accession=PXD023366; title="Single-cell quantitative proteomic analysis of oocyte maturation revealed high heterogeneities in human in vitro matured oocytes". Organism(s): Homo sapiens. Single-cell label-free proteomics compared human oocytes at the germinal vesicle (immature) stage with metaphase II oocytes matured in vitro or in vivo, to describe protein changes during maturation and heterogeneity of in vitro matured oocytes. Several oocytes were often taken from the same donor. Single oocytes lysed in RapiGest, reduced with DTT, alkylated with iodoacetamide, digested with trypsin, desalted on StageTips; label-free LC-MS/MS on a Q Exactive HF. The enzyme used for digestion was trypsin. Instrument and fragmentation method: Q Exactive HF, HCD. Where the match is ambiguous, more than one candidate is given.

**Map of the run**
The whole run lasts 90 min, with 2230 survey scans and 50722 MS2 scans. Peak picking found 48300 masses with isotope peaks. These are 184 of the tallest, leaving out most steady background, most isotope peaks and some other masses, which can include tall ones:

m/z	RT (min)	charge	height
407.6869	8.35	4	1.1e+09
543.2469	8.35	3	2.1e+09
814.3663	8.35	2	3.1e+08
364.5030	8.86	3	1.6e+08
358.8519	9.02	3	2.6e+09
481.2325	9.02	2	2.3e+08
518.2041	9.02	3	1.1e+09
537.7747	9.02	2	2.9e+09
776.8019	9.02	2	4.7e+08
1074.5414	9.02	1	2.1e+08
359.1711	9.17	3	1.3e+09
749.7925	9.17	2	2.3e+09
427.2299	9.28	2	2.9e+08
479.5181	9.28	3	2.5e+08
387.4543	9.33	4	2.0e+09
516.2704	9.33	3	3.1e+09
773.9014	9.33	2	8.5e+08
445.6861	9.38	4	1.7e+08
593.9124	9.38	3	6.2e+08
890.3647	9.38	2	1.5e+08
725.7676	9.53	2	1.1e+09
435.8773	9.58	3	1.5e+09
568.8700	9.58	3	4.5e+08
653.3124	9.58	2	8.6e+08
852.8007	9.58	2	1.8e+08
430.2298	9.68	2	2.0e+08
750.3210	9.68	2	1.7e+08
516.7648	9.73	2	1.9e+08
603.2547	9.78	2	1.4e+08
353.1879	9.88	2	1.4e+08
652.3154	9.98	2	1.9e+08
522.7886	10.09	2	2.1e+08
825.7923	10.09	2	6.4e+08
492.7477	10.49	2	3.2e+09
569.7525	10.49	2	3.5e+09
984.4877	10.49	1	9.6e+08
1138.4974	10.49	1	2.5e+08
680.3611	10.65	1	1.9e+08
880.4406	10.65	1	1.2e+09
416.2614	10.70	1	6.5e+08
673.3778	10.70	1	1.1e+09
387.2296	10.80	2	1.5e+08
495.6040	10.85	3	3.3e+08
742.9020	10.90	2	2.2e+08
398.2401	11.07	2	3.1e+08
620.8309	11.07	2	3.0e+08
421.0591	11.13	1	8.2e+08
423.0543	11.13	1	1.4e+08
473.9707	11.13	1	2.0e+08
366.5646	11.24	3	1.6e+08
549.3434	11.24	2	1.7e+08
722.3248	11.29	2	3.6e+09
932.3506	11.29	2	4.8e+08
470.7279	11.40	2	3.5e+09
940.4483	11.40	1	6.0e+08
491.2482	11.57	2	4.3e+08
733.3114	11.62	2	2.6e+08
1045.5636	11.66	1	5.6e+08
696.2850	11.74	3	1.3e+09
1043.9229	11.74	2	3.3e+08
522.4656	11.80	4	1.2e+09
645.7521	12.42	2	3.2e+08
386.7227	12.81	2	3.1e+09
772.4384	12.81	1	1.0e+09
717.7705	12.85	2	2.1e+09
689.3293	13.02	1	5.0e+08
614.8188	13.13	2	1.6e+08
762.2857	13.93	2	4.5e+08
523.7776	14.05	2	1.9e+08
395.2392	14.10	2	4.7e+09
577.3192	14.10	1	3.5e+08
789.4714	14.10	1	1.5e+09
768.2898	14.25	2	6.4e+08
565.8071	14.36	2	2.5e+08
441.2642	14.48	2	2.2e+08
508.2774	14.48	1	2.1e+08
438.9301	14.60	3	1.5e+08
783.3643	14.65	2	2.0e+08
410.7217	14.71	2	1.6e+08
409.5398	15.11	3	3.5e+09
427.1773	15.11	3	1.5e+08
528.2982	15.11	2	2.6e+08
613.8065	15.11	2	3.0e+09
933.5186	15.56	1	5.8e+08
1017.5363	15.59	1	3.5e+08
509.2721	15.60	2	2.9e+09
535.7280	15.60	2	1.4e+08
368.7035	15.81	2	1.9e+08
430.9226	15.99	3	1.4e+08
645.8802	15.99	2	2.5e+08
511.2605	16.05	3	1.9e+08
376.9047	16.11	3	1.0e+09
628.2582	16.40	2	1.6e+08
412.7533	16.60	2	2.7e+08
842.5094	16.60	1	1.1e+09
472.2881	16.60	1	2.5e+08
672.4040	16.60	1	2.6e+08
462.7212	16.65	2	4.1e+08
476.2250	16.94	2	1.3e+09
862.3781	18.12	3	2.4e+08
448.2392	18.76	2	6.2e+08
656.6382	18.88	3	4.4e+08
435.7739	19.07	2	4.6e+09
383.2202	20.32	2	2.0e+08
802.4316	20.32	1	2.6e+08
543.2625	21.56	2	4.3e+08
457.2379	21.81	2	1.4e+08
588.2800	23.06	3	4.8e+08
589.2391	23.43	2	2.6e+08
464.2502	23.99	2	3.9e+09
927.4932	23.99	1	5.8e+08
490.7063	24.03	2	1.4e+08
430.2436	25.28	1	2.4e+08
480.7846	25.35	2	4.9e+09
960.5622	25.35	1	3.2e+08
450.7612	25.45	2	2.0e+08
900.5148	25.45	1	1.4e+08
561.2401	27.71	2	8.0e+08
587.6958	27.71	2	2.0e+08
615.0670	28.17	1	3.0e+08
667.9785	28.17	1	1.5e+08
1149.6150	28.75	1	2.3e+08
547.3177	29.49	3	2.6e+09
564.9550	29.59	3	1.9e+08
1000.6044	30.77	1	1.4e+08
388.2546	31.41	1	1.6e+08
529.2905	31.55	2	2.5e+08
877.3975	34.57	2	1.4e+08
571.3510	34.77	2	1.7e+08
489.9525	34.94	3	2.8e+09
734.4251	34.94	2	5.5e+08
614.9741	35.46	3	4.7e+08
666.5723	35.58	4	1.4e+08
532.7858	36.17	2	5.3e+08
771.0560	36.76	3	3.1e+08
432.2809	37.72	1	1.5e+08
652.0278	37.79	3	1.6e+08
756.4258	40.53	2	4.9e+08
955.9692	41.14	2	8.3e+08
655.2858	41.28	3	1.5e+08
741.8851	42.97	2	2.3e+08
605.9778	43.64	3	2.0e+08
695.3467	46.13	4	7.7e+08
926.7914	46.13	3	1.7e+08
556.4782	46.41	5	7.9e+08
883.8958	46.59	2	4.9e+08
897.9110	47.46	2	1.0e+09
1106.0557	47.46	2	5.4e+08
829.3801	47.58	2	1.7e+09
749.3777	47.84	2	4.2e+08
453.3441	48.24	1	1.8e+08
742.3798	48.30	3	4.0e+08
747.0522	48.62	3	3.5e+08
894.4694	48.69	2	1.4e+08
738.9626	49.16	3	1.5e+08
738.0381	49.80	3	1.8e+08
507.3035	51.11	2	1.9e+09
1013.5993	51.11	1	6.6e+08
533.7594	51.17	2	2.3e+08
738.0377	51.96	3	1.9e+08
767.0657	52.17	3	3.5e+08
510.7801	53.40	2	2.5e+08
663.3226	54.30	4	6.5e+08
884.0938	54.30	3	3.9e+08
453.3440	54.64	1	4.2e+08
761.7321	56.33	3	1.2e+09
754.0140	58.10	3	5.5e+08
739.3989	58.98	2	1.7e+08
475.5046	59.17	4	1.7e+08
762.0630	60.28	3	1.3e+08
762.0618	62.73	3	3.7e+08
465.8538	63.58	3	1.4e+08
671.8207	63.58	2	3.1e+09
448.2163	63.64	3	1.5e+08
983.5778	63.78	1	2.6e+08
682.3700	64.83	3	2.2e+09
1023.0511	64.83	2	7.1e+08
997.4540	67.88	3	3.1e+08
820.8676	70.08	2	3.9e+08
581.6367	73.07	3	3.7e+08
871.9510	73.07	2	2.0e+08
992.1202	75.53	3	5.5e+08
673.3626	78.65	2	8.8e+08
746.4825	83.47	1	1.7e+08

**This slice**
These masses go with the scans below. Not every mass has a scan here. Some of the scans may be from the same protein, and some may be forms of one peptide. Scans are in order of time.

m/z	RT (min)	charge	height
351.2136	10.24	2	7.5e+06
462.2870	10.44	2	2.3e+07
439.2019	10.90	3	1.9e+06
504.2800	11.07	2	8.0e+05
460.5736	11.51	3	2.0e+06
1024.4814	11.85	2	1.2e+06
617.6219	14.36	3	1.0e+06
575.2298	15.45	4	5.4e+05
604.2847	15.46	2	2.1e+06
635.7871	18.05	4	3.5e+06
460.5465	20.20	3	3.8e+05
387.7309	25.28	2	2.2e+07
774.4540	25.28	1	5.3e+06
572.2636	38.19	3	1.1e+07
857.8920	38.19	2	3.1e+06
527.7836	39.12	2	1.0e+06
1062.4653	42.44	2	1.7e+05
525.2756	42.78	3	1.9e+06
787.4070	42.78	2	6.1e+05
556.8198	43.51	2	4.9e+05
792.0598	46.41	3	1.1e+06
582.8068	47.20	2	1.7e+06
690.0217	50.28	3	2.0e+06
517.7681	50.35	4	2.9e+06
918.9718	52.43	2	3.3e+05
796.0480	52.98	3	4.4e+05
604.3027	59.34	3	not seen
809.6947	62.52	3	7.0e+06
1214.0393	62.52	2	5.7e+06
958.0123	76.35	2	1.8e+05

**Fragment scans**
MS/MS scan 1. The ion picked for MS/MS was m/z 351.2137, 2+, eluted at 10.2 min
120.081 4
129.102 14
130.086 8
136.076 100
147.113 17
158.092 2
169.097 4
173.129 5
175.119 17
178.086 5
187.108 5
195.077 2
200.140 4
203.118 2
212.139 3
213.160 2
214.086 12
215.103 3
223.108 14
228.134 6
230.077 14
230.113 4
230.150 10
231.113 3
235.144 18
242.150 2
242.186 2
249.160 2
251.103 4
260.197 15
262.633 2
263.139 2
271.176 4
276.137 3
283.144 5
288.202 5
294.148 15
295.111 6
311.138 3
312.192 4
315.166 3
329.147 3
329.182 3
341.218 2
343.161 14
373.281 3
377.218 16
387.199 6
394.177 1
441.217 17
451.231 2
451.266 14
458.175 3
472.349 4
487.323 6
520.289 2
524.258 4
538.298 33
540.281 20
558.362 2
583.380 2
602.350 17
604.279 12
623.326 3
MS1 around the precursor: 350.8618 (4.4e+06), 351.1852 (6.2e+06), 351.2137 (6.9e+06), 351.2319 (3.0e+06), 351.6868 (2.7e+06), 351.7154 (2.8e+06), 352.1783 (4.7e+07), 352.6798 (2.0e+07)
Sequence: GDGVILK
Certainty: uncertain, 45%
Competing matches: GDGVLLK, uncertain, 45%
The I/L forms fit the peaks equally well.
From: DNA ligase 1 (LIG1, P18858) (or a close relative)
Marked peaks for the first candidate: 147.113 = y1, 260.197 = y2, 373.281 = y3, 472.349 = y4, 230.077 = b3, 329.147 = b4, 129.102 = y1-H2O, 130.086 = y1-NH3, 242.186 = y2-H2O, 311.138 = b4-H2O

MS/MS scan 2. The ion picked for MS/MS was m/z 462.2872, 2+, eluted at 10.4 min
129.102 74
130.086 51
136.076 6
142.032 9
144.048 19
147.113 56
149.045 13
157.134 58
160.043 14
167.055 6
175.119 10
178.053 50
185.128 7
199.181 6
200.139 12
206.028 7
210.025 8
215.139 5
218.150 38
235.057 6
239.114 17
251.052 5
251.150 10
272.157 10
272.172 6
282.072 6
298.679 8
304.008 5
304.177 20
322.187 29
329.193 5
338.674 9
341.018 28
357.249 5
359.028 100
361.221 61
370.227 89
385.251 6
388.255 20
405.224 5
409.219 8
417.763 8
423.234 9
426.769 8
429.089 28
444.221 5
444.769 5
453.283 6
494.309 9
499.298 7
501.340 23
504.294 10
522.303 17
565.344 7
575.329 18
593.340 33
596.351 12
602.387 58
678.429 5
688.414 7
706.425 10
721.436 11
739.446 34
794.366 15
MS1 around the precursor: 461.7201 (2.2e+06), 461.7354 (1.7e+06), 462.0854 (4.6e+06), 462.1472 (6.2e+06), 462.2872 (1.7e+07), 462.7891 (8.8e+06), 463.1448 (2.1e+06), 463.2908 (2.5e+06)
Sequence: ALHTLGLAK
Certainty: secure, 99%
From: NACHT, LRR and PYD domains-containing protein 13 (NLRP13, Q86W25)
Marked peaks: 147.113 = y1, 218.150 = y2, 388.255 = y4, 501.340 = y5, 602.387 = y6, 739.446 = y7, 370.227 = y7^2, 426.769 = y8^2, 185.128 = b2, 322.187 = b3, 423.234 = b4, 593.340 = b6, 706.425 = b7, 129.102 = y1-H2O, 130.086 = y1-NH3, 200.139 = y2-H2O, 721.436 = y7-H2O, 361.221 = y7-H2O^2, 417.763 = y8-H2O^2, 304.177 = b3-H2O, 405.224 = b4-H2O, 575.329 = b6-H2O, 688.414 = b7-H2O, 157.134 = a2, 565.344 = a6, 678.429 = a7, 453.283 = p-H2O^2, 215.139 = TL internal, 239.114 = HT internal, 251.150 = LH internal, 409.219 = HTLG internal

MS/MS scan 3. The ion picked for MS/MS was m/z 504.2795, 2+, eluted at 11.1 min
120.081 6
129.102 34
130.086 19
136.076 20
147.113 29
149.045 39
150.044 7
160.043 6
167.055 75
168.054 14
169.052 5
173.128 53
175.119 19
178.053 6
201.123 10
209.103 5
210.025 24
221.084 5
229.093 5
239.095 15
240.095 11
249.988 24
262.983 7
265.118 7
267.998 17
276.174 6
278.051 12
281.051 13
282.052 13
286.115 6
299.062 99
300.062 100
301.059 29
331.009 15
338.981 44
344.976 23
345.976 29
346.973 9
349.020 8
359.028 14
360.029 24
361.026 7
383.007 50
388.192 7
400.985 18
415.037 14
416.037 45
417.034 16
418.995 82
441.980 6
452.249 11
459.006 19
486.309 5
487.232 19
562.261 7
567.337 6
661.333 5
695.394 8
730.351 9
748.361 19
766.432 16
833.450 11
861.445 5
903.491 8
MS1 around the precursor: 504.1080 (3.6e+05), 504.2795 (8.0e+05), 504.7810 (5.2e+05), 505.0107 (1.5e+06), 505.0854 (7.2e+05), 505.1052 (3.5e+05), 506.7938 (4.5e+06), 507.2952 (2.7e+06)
Sequence: REEFVSIK
Certainty: favoured, 70%
Competing matches: anything else, outside chance, 30%
From: Protein regulator of cytokinesis 1 (PRC1, O43663), if the peptide is right
Marked peaks: 147.113 = y1, 562.261 = b4, 661.333 = b5, 748.361 = b6, 861.445 = b7, 129.102 = y1-H2O, 130.086 = y1-NH3, 730.351 = b6-H2O, 833.450 = a7, 120.081 = F immonium

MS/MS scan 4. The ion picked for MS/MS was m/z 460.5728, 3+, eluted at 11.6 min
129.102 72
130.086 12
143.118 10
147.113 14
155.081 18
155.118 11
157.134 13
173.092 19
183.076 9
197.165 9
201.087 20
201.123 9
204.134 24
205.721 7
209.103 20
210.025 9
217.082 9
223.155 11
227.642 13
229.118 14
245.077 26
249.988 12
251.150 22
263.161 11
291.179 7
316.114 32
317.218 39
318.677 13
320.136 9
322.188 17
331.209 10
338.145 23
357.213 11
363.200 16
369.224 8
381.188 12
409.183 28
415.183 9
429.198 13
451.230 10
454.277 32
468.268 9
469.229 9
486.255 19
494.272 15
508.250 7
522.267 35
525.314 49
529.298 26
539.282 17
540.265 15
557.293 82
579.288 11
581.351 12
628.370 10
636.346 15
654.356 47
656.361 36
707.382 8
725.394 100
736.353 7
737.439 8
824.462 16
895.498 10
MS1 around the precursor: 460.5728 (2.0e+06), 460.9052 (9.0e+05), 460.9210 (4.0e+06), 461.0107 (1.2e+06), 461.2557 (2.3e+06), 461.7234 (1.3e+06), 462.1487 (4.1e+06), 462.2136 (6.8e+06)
Sequence: EAENQAGVLHVGR
Certainty: probable, 90%
From: Eukaryotic translation initiation factor 4E type 1B (EIF4E1B, A6NMX2)
Marked peaks: 331.209 = y3, 468.268 = y4, 581.351 = y5, 291.179 = y5^2, 737.439 = y7, 369.224 = y7^2, 201.087 = b2, 183.076 = b2-H2O, 173.092 = a2
Probable second peptide in the scan: KLDEAVAEAHLGK, charge 3, m/z 460.92; its peaks: 147.113 = y1, 204.134 = y2, 317.218 = y3, 357.213 = b3, 454.277 = y4, 486.255 = b4, 525.314 = y5, 557.293 = b5, 654.356 = y6, 656.361 = b6, 725.394 = y7, 824.462 = y8, 895.498 = y9

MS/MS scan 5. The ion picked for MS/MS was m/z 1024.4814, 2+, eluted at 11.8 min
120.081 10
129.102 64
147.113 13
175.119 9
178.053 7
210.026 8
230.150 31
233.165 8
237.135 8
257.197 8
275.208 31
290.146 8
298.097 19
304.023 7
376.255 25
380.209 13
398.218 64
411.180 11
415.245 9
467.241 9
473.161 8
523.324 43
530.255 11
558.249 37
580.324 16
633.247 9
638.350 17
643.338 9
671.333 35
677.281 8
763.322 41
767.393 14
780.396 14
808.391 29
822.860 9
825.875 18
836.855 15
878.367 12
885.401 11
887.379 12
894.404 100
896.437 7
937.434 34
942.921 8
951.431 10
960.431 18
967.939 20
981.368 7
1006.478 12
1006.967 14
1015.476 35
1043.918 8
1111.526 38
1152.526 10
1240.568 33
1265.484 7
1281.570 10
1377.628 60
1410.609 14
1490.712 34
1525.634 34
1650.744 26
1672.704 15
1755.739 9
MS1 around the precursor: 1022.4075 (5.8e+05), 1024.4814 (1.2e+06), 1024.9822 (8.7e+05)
Sequence: LFHC[+57.0215]LHESQEEDFTKK
Certainty: secure, 99%
From: NACHT, LRR and PYD domains-containing protein 13 (NLRP13, Q86W25)
Marked peaks: 147.113 = y1, 275.208 = y2, 376.255 = y3, 523.324 = y4, 638.350 = y5, 767.393 = y6, 896.437 = y7, 1111.526 = y9, 1240.568 = y10, 1377.628 = y11, 1490.712 = y12, 1650.744 = y13, 825.875 = y13^2, 894.404 = y14^2, 967.939 = y15^2, 398.218 = b3, 558.249 = b4, 671.333 = b5, 808.391 = b6, 937.434 = b7, 1152.526 = b9, 1281.570 = b10, 1410.609 = b11, 1525.634 = b12, 763.322 = b12^2, 1672.704 = b13, 836.855 = b13^2, 887.379 = b14^2, 951.431 = b15^2, 129.102 = y1-H2O, 257.197 = y2-H2O, 1006.478 = y8-H2O, 885.401 = y14-H2O^2, 380.209 = b3-H2O, 1755.739 = b14-H2O, 878.367 = b14-H2O^2, 942.921 = b15-NH3^2, 233.165 = a2, 530.255 = a4, 643.338 = a5, 780.396 = a6, 1015.476 = p-H2O^2, 230.150 = TK internal, 298.097 = HC[+57.0215] internal, 411.180 = HC[+57.0215]L internal, 120.081 = F immonium

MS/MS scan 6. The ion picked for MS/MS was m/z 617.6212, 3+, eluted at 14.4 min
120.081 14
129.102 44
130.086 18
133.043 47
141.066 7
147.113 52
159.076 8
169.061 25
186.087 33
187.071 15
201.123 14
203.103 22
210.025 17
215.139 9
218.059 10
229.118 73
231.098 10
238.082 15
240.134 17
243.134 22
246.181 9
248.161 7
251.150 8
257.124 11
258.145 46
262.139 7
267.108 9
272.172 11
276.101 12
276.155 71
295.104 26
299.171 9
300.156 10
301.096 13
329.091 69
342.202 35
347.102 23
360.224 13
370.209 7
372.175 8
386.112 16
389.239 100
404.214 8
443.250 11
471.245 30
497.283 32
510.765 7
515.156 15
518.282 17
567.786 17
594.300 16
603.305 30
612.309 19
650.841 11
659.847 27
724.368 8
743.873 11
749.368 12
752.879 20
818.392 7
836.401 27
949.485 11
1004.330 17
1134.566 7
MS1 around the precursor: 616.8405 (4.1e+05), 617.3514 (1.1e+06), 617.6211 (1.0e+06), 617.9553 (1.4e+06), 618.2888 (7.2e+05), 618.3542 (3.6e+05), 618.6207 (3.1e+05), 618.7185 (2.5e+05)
Sequence: EGC[+57.0215]GELANALSHN[+0.9840]HNVK
Certainty: secure, 99%
From: NACHT, LRR and PYD domains-containing protein 13 (NLRP13, Q86W25)
Marked peaks: 147.113 = y1, 246.181 = y2, 360.224 = y3, 497.283 = y4, 612.309 = y5, 749.368 = y6, 836.401 = y7, 949.485 = y8, 510.765 = y9^2, 1134.566 = y10, 567.786 = y10^2, 603.305 = y11^2, 659.847 = y12^2, 724.368 = y13^2, 752.879 = y14^2, 187.071 = b2, 347.102 = b3, 129.102 = y1-H2O, 130.086 = y1-NH3, 818.392 = y7-H2O, 594.300 = y11-H2O^2, 650.841 = y12-H2O^2, 743.873 = y14-H2O^2, 169.061 = b2-H2O, 329.091 = b3-H2O, 386.112 = b4-H2O, 515.156 = b5-H2O, 159.076 = a2, 257.124 = ANA internal, 299.171 = LAN internal, 300.156 = GEL internal, 370.209 = LANA internal, 133.043 = C(cam) immonium

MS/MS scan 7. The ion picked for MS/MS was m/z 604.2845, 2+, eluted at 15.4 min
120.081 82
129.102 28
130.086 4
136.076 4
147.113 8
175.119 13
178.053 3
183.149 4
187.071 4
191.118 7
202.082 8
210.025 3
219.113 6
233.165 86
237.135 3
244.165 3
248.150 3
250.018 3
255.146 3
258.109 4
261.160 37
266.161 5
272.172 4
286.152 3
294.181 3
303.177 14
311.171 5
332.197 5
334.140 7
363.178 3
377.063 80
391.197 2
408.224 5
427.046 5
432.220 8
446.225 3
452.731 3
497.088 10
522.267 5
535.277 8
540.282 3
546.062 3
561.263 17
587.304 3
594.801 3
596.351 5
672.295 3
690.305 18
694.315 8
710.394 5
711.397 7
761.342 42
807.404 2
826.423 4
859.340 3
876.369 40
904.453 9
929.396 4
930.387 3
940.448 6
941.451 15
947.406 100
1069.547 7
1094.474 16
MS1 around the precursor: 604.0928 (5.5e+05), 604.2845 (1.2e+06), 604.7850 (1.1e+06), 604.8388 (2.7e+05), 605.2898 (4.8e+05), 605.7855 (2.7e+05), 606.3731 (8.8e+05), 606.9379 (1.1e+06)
Sequence: LFADAEEEQR
Certainty: secure, 99%
From: Vesicle-fusing ATPase (NSF, P46459)
Marked peaks: 175.119 = y1, 303.177 = y2, 432.220 = y3, 561.263 = y4, 690.305 = y5, 761.342 = y6, 876.369 = y7, 947.406 = y8, 1094.474 = y9, 261.160 = b2, 332.197 = b3, 286.152 = y2-NH3, 672.295 = y5-H2O, 859.340 = y7-NH3, 929.396 = y8-H2O, 930.387 = y8-NH3, 233.165 = a2, 187.071 = AD internal, 191.118 = FA-CO internal, 219.113 = FA internal, 258.109 = EQ internal, 334.140 = FAD internal, 120.081 = F immonium

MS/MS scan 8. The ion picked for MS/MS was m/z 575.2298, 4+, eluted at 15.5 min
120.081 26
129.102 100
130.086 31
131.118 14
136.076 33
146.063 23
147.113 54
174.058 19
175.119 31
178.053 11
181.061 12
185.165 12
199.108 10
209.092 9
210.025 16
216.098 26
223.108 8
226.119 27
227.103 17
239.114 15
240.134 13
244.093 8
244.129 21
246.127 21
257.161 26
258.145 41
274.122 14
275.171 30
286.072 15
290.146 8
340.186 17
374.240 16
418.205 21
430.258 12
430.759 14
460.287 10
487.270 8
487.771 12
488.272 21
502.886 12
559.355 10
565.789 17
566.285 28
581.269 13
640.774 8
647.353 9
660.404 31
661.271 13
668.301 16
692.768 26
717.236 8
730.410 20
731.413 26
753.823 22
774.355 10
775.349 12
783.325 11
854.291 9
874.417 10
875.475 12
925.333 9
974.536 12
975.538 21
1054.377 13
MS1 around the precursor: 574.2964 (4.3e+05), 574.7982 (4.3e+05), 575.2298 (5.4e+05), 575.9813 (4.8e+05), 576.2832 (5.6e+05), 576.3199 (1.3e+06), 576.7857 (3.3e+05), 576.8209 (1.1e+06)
Sequence: THETFHEEEEDMDSYQDR
Certainty: probable, 90%
From: Kinesin-like protein KIF13B (KIF13B, Q9NQT8)
Marked peaks: 175.119 = y1, 290.146 = y2, 418.205 = y3, 581.269 = y4, 668.301 = y5, 783.325 = y6, 239.114 = b2, 692.768 = b11^2, 120.081 = F immonium, 136.076 = Y immonium

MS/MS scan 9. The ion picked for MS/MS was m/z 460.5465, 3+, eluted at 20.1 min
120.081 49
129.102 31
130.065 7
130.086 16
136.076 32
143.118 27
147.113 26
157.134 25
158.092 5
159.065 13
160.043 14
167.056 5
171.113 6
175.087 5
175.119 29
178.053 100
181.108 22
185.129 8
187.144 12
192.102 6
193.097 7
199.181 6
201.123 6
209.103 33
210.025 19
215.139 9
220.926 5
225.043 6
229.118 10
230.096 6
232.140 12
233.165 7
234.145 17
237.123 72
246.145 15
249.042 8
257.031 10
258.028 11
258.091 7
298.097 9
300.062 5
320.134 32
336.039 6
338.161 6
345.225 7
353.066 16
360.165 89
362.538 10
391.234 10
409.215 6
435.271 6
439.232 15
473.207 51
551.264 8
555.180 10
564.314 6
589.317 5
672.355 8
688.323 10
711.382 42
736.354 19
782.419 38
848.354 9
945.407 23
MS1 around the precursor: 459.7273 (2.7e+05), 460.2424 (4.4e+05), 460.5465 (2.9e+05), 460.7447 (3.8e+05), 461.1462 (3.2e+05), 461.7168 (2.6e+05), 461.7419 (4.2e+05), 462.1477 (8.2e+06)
Sequence: TYGLPC[+57.0215]HC[+57.0215]PFK
Certainty: secure, 99%
From: Ganglioside GM2 activator (GM2A, P17900)
Marked peaks: 147.113 = y1, 391.234 = y3, 551.264 = y4, 688.323 = y5, 848.354 = y6, 945.407 = y7, 473.207 = y7^2, 129.102 = y1-H2O, 130.086 = y1-NH3, 237.123 = a2, 555.180 = PC[+57.0215]HC[+57.0215] internal, 120.081 = F immonium, 136.076 = Y immonium
Probable second peptide in the scan: HAFEIFR, charge 2, m/z 460.24; its peaks: 175.119 = y1, 209.103 = b2, 435.271 = y3, 564.314 = y4, 711.382 = y5, 782.419 = y6

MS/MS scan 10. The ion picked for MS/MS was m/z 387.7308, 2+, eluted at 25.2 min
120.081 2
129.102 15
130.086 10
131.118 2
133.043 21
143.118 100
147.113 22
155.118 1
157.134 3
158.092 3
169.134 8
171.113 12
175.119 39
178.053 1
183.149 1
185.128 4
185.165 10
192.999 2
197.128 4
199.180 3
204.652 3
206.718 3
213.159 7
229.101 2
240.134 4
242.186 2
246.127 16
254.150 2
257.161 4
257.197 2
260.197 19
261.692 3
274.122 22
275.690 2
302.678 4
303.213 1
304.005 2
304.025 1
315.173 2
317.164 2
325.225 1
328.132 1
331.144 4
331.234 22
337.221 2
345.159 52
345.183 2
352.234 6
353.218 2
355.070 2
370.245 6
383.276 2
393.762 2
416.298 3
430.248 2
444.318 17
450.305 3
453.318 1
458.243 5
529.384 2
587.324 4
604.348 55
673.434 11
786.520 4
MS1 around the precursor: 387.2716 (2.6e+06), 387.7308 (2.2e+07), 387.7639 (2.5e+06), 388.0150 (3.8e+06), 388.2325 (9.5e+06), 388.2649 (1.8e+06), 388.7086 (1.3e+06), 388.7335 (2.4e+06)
Sequence: GLC[+57.0215]LALK
Certainty: secure, 98%
From: NACHT, LRR and PYD domains-containing protein 13 (NLRP13, Q86W25)
Marked peaks: 147.113 = y1, 260.197 = y2, 331.234 = y3, 444.318 = y4, 604.348 = y5, 302.678 = y5^2, 171.113 = b2, 331.144 = b3, 129.102 = y1-H2O, 130.086 = y1-NH3, 242.186 = y2-H2O, 587.324 = y5-NH3, 143.118 = a2, 157.134 = LA-CO internal, 185.128 = LA internal, 246.127 = LC[+57.0215]-CO internal, 274.122 = LC[+57.0215] internal, 345.159 = C[+57.0215]LA internal, 458.243 = LC[+57.0215]LA internal, 133.043 = C(cam) immonium
Probable second peptide in the scan: KKPVPVLLGSLLKR, charge 4, m/z 387.77; its peaks: 175.119 = y1, 257.197 = b2, 303.213 = y2, 416.298 = y3, 453.318 = b4, 529.384 = y4, 673.434 = y6, 786.520 = y7

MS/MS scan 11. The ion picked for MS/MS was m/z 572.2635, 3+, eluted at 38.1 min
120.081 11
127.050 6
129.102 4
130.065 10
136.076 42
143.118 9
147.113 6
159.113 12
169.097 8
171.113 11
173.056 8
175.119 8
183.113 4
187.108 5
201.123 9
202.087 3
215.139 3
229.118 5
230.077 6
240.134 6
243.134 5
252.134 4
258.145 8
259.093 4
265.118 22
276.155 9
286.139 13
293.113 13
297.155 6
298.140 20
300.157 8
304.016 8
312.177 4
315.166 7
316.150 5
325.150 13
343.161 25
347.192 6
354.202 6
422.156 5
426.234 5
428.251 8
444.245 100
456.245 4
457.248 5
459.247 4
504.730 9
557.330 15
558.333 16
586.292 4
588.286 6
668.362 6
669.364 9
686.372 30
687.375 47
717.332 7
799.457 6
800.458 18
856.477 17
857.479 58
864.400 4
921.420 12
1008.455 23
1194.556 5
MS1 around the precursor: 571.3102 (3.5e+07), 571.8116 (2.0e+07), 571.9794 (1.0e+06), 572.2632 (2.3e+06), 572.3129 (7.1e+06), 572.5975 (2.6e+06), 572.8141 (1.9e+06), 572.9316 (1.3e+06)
Sequence: YEEVSVSGFEEFHR
Certainty: secure, 99%
From: Thioredoxin domain-containing protein 17 (TXNDC17, Q9BRA2)
Marked peaks: 175.119 = y1, 312.177 = y2, 459.247 = y3, 588.286 = y4, 717.332 = y5, 864.400 = y6, 921.420 = y7, 1008.455 = y8, 504.730 = y8^2, 1194.556 = y10, 293.113 = b2, 422.156 = b3, 265.118 = a2, 298.140 = EVS-H2O internal, 316.150 = EVS internal, 120.081 = F immonium, 136.076 = Y immonium

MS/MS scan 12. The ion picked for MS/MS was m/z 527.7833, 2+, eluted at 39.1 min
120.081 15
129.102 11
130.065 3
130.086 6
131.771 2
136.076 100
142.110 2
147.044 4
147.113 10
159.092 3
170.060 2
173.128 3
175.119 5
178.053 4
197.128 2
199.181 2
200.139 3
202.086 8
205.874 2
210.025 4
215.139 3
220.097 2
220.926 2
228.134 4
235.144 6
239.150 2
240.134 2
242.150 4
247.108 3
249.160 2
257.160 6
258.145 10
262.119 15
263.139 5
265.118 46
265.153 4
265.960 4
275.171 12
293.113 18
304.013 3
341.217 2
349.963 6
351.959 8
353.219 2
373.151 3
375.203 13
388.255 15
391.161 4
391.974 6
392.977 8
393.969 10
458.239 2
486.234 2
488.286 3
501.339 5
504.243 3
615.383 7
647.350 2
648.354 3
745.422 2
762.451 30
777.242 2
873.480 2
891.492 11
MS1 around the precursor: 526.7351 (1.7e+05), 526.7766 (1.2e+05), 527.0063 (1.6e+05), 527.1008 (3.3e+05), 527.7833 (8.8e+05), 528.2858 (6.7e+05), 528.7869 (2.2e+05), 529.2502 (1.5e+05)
Sequence: YEFNILQK
Certainty: secure, 99%
From: NACHT, LRR and PYD domains-containing protein 13 (NLRP13, Q86W25)
Marked peaks: 147.113 = y1, 275.171 = y2, 388.255 = y3, 501.339 = y4, 615.383 = y5, 762.451 = y6, 891.492 = y7, 293.113 = b2, 129.102 = y1-H2O, 130.086 = y1-NH3, 257.160 = y2-H2O, 258.145 = y2-NH3, 745.422 = y6-NH3, 873.480 = y7-H2O, 265.118 = a2, 200.139 = NI-CO internal, 228.134 = NI internal, 242.150 = LQ internal, 262.119 = FN internal, 341.217 = NIL internal, 373.151 = EFN-H2O internal, 375.203 = FNI internal, 391.161 = EFN internal, 488.286 = FNIL internal, 504.243 = EFNI internal, 120.081 = F immonium, 136.076 = Y immonium

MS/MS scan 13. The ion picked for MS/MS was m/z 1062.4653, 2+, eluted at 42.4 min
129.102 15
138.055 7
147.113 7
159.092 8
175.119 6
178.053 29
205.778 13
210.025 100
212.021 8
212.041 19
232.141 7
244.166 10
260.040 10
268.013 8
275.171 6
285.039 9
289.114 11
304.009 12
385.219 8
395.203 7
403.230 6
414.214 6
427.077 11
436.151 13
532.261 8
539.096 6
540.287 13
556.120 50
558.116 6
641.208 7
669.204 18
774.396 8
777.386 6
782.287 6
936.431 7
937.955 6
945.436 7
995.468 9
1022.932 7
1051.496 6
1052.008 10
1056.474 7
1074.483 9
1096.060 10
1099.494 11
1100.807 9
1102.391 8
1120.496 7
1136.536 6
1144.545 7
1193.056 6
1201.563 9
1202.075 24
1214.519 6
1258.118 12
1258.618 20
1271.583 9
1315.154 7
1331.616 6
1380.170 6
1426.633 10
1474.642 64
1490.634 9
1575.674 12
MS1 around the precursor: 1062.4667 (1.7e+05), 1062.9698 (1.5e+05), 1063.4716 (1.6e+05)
Sequence: SSNM[+15.9949]LTPYDYSSVMHYGR
Certainty: secure, 99%
From: Astacin-like metalloendopeptidase (ASTL, Q6HA08)
Marked peaks: 175.119 = y1, 232.141 = y2, 395.203 = y3, 532.261 = y4, 936.431 = y8, 1099.494 = y9, 1214.519 = y10, 1474.642 = y12, 1575.674 = y13, 289.114 = b3, 436.151 = b4

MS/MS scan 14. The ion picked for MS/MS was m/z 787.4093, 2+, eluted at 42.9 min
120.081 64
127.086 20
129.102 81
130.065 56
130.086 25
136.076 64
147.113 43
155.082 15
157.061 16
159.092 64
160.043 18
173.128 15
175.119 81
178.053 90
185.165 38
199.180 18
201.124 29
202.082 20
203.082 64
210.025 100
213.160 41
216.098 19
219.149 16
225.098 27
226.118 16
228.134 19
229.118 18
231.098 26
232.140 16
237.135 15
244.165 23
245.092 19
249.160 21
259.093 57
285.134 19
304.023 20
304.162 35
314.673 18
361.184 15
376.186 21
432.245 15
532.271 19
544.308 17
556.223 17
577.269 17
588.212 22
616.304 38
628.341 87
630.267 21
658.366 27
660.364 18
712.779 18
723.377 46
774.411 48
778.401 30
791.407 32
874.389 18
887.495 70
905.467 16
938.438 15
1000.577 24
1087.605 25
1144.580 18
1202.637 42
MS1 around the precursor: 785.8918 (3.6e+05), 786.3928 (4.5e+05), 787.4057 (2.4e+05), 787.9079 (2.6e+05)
Sequence: EEIDSILNKVEER
Certainty: secure, 99%
From: Spermine synthase (SMS, P52788)
Marked peaks: 175.119 = y1, 304.162 = y2, 532.271 = y4, 660.364 = y5, 774.411 = y6, 887.495 = y7, 1000.577 = y8, 1087.605 = y9, 544.308 = y9^2, 1202.637 = y10, 658.366 = y11^2, 259.093 = b2, 556.223 = b5-H2O, 231.098 = a2, 778.401 = p-H2O^2

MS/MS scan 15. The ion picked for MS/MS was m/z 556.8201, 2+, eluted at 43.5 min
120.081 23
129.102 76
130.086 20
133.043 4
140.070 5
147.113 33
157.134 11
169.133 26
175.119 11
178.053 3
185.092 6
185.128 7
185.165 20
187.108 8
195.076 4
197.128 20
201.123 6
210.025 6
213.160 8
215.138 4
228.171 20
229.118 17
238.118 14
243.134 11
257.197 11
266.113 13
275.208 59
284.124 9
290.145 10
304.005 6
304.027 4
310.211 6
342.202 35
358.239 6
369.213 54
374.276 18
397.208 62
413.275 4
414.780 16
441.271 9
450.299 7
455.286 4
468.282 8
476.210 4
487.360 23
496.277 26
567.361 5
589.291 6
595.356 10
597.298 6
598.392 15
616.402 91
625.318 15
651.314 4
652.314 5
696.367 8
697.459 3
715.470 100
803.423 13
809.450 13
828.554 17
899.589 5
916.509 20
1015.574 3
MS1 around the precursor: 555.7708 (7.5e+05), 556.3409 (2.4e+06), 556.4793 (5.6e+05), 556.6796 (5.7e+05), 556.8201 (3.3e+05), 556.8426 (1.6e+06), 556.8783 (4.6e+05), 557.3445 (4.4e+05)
Sequence: PVLTLLADDR
Certainty: probable, 85%
Competing matches: anything else, outside chance, 15%
From: F-box/WD repeat-containing protein 9 (FBXW9, Q5XUX1)
Marked peaks: 175.119 = y1, 290.145 = y2, 476.210 = y4, 589.291 = y5, 803.423 = y7, 916.509 = y8, 1015.574 = y9, 197.128 = b2, 310.211 = b3, 169.133 = a2

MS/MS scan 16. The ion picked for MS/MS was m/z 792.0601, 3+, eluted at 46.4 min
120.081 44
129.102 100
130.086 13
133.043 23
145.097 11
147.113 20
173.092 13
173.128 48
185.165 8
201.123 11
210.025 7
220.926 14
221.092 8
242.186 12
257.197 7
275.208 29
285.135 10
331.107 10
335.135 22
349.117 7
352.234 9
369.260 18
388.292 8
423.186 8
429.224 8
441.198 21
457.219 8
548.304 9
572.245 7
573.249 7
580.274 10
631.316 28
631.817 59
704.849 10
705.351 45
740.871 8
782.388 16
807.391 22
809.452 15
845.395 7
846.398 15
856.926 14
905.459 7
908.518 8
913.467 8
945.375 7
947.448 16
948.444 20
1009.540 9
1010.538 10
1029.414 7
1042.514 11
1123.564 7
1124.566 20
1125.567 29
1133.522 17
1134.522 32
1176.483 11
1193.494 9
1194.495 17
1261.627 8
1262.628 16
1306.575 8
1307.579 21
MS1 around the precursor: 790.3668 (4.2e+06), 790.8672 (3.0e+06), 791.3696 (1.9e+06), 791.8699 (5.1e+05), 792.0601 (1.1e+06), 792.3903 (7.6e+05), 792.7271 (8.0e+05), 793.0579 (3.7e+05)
Sequence: SIC[+57.0215]STLVTNENLHELDLSNSK
Certainty: probable, 90%
From: NACHT, LRR and PYD domains-containing protein 13 (NLRP13, Q86W25)
Marked peaks: 147.113 = y1, 548.304 = y5, 905.459 = y8, 1042.514 = y9, 807.391 = y14^2, 856.926 = y15^2, 913.467 = y16^2, 201.123 = b2, 129.102 = y1-H2O, 130.086 = y1-NH3, 173.128 = a2, 133.043 = C(cam) immonium

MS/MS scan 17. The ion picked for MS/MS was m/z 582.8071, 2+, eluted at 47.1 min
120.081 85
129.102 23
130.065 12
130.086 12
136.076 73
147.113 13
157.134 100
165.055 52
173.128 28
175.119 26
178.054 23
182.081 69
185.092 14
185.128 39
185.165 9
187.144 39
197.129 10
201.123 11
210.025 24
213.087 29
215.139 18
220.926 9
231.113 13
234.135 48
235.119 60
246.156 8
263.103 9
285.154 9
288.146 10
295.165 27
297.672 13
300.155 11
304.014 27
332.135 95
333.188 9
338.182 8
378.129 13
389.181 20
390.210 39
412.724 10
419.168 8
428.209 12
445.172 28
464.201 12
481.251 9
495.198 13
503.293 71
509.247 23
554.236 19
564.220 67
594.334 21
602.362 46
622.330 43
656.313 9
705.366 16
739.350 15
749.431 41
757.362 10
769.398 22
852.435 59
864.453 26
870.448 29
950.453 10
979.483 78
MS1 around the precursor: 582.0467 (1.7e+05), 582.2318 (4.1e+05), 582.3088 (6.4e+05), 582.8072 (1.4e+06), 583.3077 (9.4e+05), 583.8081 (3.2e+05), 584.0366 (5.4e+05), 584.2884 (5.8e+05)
Sequence: LSHNGIFTLY
Certainty: secure, 99%
From: Presequence protease, mitochondrial (PITRM1, Q5JRX3)
Marked peaks: 182.081 = y1, 295.165 = y2, 201.123 = b2, 338.182 = b3, 509.247 = b5, 622.330 = b6, 769.398 = b7, 870.448 = b8, 852.435 = b8-H2O, 173.128 = a2, 481.251 = a5, 594.334 = a6, 285.154 = NGI internal, 120.081 = F immonium, 136.076 = Y immonium

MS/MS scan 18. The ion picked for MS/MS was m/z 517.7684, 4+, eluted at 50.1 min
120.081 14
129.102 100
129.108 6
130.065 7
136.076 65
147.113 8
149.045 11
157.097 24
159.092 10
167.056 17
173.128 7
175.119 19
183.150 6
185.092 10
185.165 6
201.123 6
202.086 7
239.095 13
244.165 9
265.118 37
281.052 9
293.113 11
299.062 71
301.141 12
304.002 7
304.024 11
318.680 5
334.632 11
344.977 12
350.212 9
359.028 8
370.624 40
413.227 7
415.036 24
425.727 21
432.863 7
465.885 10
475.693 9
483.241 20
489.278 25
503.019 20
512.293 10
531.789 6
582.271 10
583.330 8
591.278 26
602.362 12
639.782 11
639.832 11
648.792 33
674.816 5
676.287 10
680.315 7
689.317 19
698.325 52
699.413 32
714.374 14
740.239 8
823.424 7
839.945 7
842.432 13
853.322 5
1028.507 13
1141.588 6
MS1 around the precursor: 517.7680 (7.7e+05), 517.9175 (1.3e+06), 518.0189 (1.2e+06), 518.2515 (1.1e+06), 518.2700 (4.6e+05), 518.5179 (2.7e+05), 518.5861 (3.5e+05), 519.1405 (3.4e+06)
Sequence: YEPSITVHLWQMAVHTR
Certainty: secure, 99%
From: T-cell leukemia/lymphoma protein 1B (TCL1B, O95988)
Marked peaks: 175.119 = y1, 413.227 = y3, 512.293 = y4, 583.330 = y5, 714.374 = y6, 842.432 = y7, 1028.507 = y8, 1141.588 = y9, 639.832 = y10^2, 839.945 = y14^2, 293.113 = b2, 265.118 = a2, 136.076 = Y immonium, 159.092 = W immonium

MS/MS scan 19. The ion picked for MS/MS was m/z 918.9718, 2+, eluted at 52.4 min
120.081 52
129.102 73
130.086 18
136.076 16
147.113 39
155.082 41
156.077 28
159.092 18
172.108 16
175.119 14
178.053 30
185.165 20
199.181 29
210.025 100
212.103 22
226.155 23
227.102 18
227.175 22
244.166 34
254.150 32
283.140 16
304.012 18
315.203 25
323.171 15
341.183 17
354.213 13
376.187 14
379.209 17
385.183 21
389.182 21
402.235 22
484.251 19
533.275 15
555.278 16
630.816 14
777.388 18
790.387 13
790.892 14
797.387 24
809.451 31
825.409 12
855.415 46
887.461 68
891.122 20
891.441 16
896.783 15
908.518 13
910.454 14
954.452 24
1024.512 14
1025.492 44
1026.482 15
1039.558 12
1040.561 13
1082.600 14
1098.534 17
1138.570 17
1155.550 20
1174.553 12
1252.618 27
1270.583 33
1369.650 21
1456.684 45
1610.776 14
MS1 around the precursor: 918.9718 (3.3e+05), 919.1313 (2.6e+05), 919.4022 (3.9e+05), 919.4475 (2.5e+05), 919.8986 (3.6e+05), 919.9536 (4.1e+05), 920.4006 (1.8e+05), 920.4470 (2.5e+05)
Sequence: ILSGDVNLAESDLAYTR
Certainty: probable, 90%
From: Spermine synthase (SMS, P52788)
Marked peaks: 175.119 = y1, 825.409 = y7, 954.452 = y8, 1025.492 = y9, 1138.570 = y10, 1252.618 = y11, 1610.776 = y15, 227.175 = b2, 199.181 = a2, 910.454 = p-NH3^2, 136.076 = Y immonium

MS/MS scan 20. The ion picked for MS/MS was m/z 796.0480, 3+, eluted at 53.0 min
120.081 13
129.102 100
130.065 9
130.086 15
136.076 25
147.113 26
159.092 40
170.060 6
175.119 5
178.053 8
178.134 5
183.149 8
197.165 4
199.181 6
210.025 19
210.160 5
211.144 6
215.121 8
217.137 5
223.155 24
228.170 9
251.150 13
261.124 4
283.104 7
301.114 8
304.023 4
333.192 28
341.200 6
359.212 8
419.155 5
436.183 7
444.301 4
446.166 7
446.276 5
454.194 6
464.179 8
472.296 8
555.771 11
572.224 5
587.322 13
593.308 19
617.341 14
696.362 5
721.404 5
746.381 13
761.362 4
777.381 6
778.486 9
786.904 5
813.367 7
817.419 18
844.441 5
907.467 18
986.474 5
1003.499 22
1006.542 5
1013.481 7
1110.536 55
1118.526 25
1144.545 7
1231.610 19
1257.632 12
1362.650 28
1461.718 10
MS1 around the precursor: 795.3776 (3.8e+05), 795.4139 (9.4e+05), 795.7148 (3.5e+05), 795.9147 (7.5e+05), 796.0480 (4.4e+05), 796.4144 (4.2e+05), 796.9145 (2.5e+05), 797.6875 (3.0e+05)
Sequence: HISEGCVFIYCQVGEKPYWK
Certainty: probable, 90%
From: Thioredoxin domain-containing protein 17 (TXNDC17, Q9BRA2)
Marked peaks: 147.113 = y1, 333.192 = y2, 593.308 = y4, 721.404 = y5, 907.467 = y7, 1006.542 = y8, 251.150 = b2, 986.474 = b9, 129.102 = y1-H2O, 130.086 = y1-NH3, 223.155 = a2, 120.081 = F immonium, 136.076 = Y immonium, 159.092 = W immonium

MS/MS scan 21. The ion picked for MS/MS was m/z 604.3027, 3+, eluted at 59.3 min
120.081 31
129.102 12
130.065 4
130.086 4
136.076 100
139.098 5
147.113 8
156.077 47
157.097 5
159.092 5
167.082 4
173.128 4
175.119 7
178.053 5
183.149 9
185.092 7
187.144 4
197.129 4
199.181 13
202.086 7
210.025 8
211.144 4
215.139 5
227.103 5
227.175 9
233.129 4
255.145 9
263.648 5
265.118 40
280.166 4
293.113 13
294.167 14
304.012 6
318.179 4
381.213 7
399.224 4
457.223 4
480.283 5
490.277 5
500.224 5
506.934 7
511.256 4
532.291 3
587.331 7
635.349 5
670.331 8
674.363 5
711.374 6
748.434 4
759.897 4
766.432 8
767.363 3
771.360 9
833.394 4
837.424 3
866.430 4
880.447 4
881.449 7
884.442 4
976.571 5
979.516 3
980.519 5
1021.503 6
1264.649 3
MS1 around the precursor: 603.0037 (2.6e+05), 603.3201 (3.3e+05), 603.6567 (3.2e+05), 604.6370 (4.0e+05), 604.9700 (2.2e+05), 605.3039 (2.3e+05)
Relative to scan 18, the neutral mass is about 257.16 Da lighter. Recurring here: scan 18's b2. Moved by the same mass, divided by the ion's charge: scan 18's y6 to 457.223 (y4 here), y8 to 771.360 (y6 here), y9 to 884.442 (y7 here), y10^2 to 511.256 (y8^2 here), y14^2 to 711.374 (y12^2 here).
Sequence: YEPSITVHLWQMAVH
Certainty: secure, 99%
From: T-cell leukemia/lymphoma protein 1B (TCL1B, O95988)
Marked peaks: 156.077 = y1, 255.145 = y2, 457.223 = y4, 771.360 = y6, 884.442 = y7, 1021.503 = y8, 511.256 = y8^2, 711.374 = y12^2, 759.897 = y13^2, 506.934 = y13^3, 293.113 = b2, 265.118 = a2, 157.097 = PS-CO internal, 167.082 = PS-H2O internal, 185.092 = PS internal, 187.144 = IT-CO internal, 197.129 = IT-H2O internal, 215.139 = IT internal, 227.103 = EP internal, 399.224 = PSIT internal, 635.349 = PSITVH internal, 136.076 = Y immonium, 159.092 = W immonium

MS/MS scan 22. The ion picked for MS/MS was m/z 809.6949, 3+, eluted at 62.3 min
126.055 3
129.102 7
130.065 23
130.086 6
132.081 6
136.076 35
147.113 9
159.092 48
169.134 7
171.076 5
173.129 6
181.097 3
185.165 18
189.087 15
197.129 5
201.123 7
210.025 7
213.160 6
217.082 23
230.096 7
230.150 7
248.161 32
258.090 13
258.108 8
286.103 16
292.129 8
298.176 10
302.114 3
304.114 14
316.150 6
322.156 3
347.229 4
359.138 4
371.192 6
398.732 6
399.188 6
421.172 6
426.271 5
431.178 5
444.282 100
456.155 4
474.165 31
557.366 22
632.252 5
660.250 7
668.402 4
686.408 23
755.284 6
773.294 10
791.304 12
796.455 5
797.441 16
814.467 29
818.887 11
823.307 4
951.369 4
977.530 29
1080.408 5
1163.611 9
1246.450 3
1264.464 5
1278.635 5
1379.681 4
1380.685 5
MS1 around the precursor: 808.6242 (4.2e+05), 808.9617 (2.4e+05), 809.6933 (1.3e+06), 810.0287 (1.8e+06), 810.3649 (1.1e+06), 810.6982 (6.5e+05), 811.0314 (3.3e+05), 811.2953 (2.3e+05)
Sequence: SESLDDGSPC[+57.0215]TDWYQELPVTK
Certainty: secure, 99%
From: NACHT, LRR and PYD domains-containing protein 13 (NLRP13, Q86W25)
Marked peaks: 147.113 = y1, 248.161 = y2, 347.229 = y3, 444.282 = y4, 557.366 = y5, 686.408 = y6, 814.467 = y7, 977.530 = y8, 1163.611 = y9, 1278.635 = y10, 1379.681 = y11, 818.887 = y13^2, 217.082 = b2, 304.114 = b3, 791.304 = b8, 1264.464 = b12, 129.102 = y1-H2O, 130.086 = y1-NH3, 230.150 = y2-H2O, 426.271 = y4-H2O, 668.402 = y6-H2O, 796.455 = y7-H2O, 797.441 = y7-NH3, 398.732 = y7-H2O^2, 286.103 = b3-H2O, 399.188 = b4-H2O, 773.294 = b8-H2O, 1246.450 = b12-H2O, 189.087 = a2, 169.134 = PV-CO internal, 173.129 = SL-CO internal, 197.129 = PV internal, 201.123 = SL internal, 230.096 = PC[+57.0215]-CO internal, 258.090 = PC[+57.0215] internal, 258.108 = QE internal, 292.129 = YQ internal, 298.176 = PVT internal, 302.114 = DW internal, 316.150 = SLD internal, 359.138 = PC[+57.0215]T internal, 371.192 = QEL internal, 421.172 = YQE internal, 431.178 = SLDD internal, 474.165 = PC[+57.0215]TD internal, 823.307 = PC[+57.0215]TDWY internal, 136.076 = Y immonium, 159.092 = W immonium, 1380.685 = y11 13C

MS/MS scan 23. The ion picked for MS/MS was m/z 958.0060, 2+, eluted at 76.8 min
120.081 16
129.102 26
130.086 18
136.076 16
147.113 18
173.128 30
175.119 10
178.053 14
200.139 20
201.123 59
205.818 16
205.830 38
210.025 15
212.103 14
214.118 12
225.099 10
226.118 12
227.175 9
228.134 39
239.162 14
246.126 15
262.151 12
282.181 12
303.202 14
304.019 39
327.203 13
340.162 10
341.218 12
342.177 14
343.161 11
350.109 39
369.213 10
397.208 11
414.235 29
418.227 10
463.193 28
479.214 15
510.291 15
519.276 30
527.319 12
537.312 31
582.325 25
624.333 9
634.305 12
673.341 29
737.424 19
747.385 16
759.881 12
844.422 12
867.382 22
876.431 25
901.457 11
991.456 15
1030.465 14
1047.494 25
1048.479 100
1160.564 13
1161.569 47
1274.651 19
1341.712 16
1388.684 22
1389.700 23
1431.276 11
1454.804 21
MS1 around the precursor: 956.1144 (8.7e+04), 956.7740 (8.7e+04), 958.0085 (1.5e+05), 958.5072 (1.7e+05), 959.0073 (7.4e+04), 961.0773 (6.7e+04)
Sequence: SLVNLNLLGN[+0.9840]ELDTDGVK
Certainty: secure, 99%
From: NACHT, LRR and PYD domains-containing protein 13 (NLRP13, Q86W25)
Marked peaks: 147.113 = y1, 303.202 = y3, 418.227 = y4, 519.276 = y5, 634.305 = y6, 747.385 = y7, 876.431 = y8, 991.456 = y9, 1048.479 = y10, 1161.569 = y11, 1274.651 = y12, 1388.684 = y13, 201.123 = b2, 414.235 = b4, 527.319 = b5, 129.102 = y1-H2O, 130.086 = y1-NH3, 1030.465 = y10-H2O, 282.181 = b3-H2O, 397.208 = b4-NH3, 510.291 = b5-NH3, 624.333 = b6-NH3, 737.424 = b7-NH3, 173.128 = a2, 200.139 = NL-CO internal, 214.118 = VN internal, 227.175 = LL internal, 228.134 = NL internal, 327.203 = LVN internal, 341.218 = LNL internal, 342.177 = NLN internal

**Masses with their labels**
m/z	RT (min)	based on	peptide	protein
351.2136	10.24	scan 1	GDGVILK (I or L uncertain)	LIG1 (or a close relative)
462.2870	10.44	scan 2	ALHTLGLAK	NLRP13
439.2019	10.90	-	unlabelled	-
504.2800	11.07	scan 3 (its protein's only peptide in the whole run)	REEFVSIK (uncertain)	PRC1, if the peptide is right (rests on one peptide)
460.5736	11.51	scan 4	EAENQAGVLHVGR	EIF4E1B
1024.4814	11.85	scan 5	LFHC[+57.0215]LHESQEEDFTKK	NLRP13
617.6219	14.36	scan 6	EGC[+57.0215]GELANALSHN[+0.9840]HNVK	NLRP13
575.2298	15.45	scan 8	THETFHEEEEDMDSYQDR	KIF13B
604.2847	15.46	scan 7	LFADAEEEQR	NSF
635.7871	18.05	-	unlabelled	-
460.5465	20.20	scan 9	TYGLPC[+57.0215]HC[+57.0215]PFK	GM2A
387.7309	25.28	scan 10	GLC[+57.0215]LALK	NLRP13
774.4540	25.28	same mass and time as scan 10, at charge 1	GLC[+57.0215]LALK	NLRP13
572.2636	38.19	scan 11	YEEVSVSGFEEFHR	TXNDC17
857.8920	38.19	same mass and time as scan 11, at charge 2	YEEVSVSGFEEFHR	TXNDC17
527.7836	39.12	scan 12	YEFNILQK	NLRP13
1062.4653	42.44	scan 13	SSNM[+15.9949]LTPYDYSSVMHYGR	ASTL
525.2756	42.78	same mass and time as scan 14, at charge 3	EEIDSILNKVEER	SMS
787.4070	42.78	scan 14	EEIDSILNKVEER	SMS
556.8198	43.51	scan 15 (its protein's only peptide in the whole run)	PVLTLLADDR	FBXW9 (rests on one peptide)
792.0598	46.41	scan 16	SIC[+57.0215]STLVTNENLHELDLSNSK	NLRP13
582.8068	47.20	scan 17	LSHNGIFTLY	PITRM1
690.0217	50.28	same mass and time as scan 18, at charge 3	YEPSITVHLWQMAVHTR	TCL1B
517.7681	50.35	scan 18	YEPSITVHLWQMAVHTR	TCL1B
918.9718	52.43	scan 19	ILSGDVNLAESDLAYTR	SMS
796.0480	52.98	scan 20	HISEGCVFIYCQVGEKPYWK	TXNDC17
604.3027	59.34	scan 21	YEPSITVHLWQMAVH	TCL1B
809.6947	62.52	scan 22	SESLDDGSPC[+57.0215]TDWYQELPVTK	NLRP13
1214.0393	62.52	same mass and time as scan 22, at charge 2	SESLDDGSPC[+57.0215]TDWYQELPVTK	NLRP13
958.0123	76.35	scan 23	SLVNLNLLGN[+0.9840]ELDTDGVK	NLRP13

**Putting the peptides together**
- Scans 2, 5, 6, 10, 12, 16, 22 and 23: 8 peptides of NACHT, LRR and PYD domains-containing protein 13 (NLRP13, Q86W25). These scans cover residues 323-343, 517-524, 638-653, 717-737, 745-751, 939-955, 981-989 and 1009-1026 of its 1043 residues.
- Scans 11 and 20: 2 peptides of Thioredoxin domain-containing protein 17 (TXNDC17, Q9BRA2). These scans cover residues 4-17 and 59-78 of its 123 residues.
- Scans 14 and 19: 2 peptides of Spermine synthase (SMS, P52788). These scans cover residues 84-96 and 163-179 of its 366 residues.
- Scans 18 and 21: 2 peptides of T-cell leukemia/lymphoma protein 1B (TCL1B, O95988). These scans cover residues 55-71 of its 128 residues.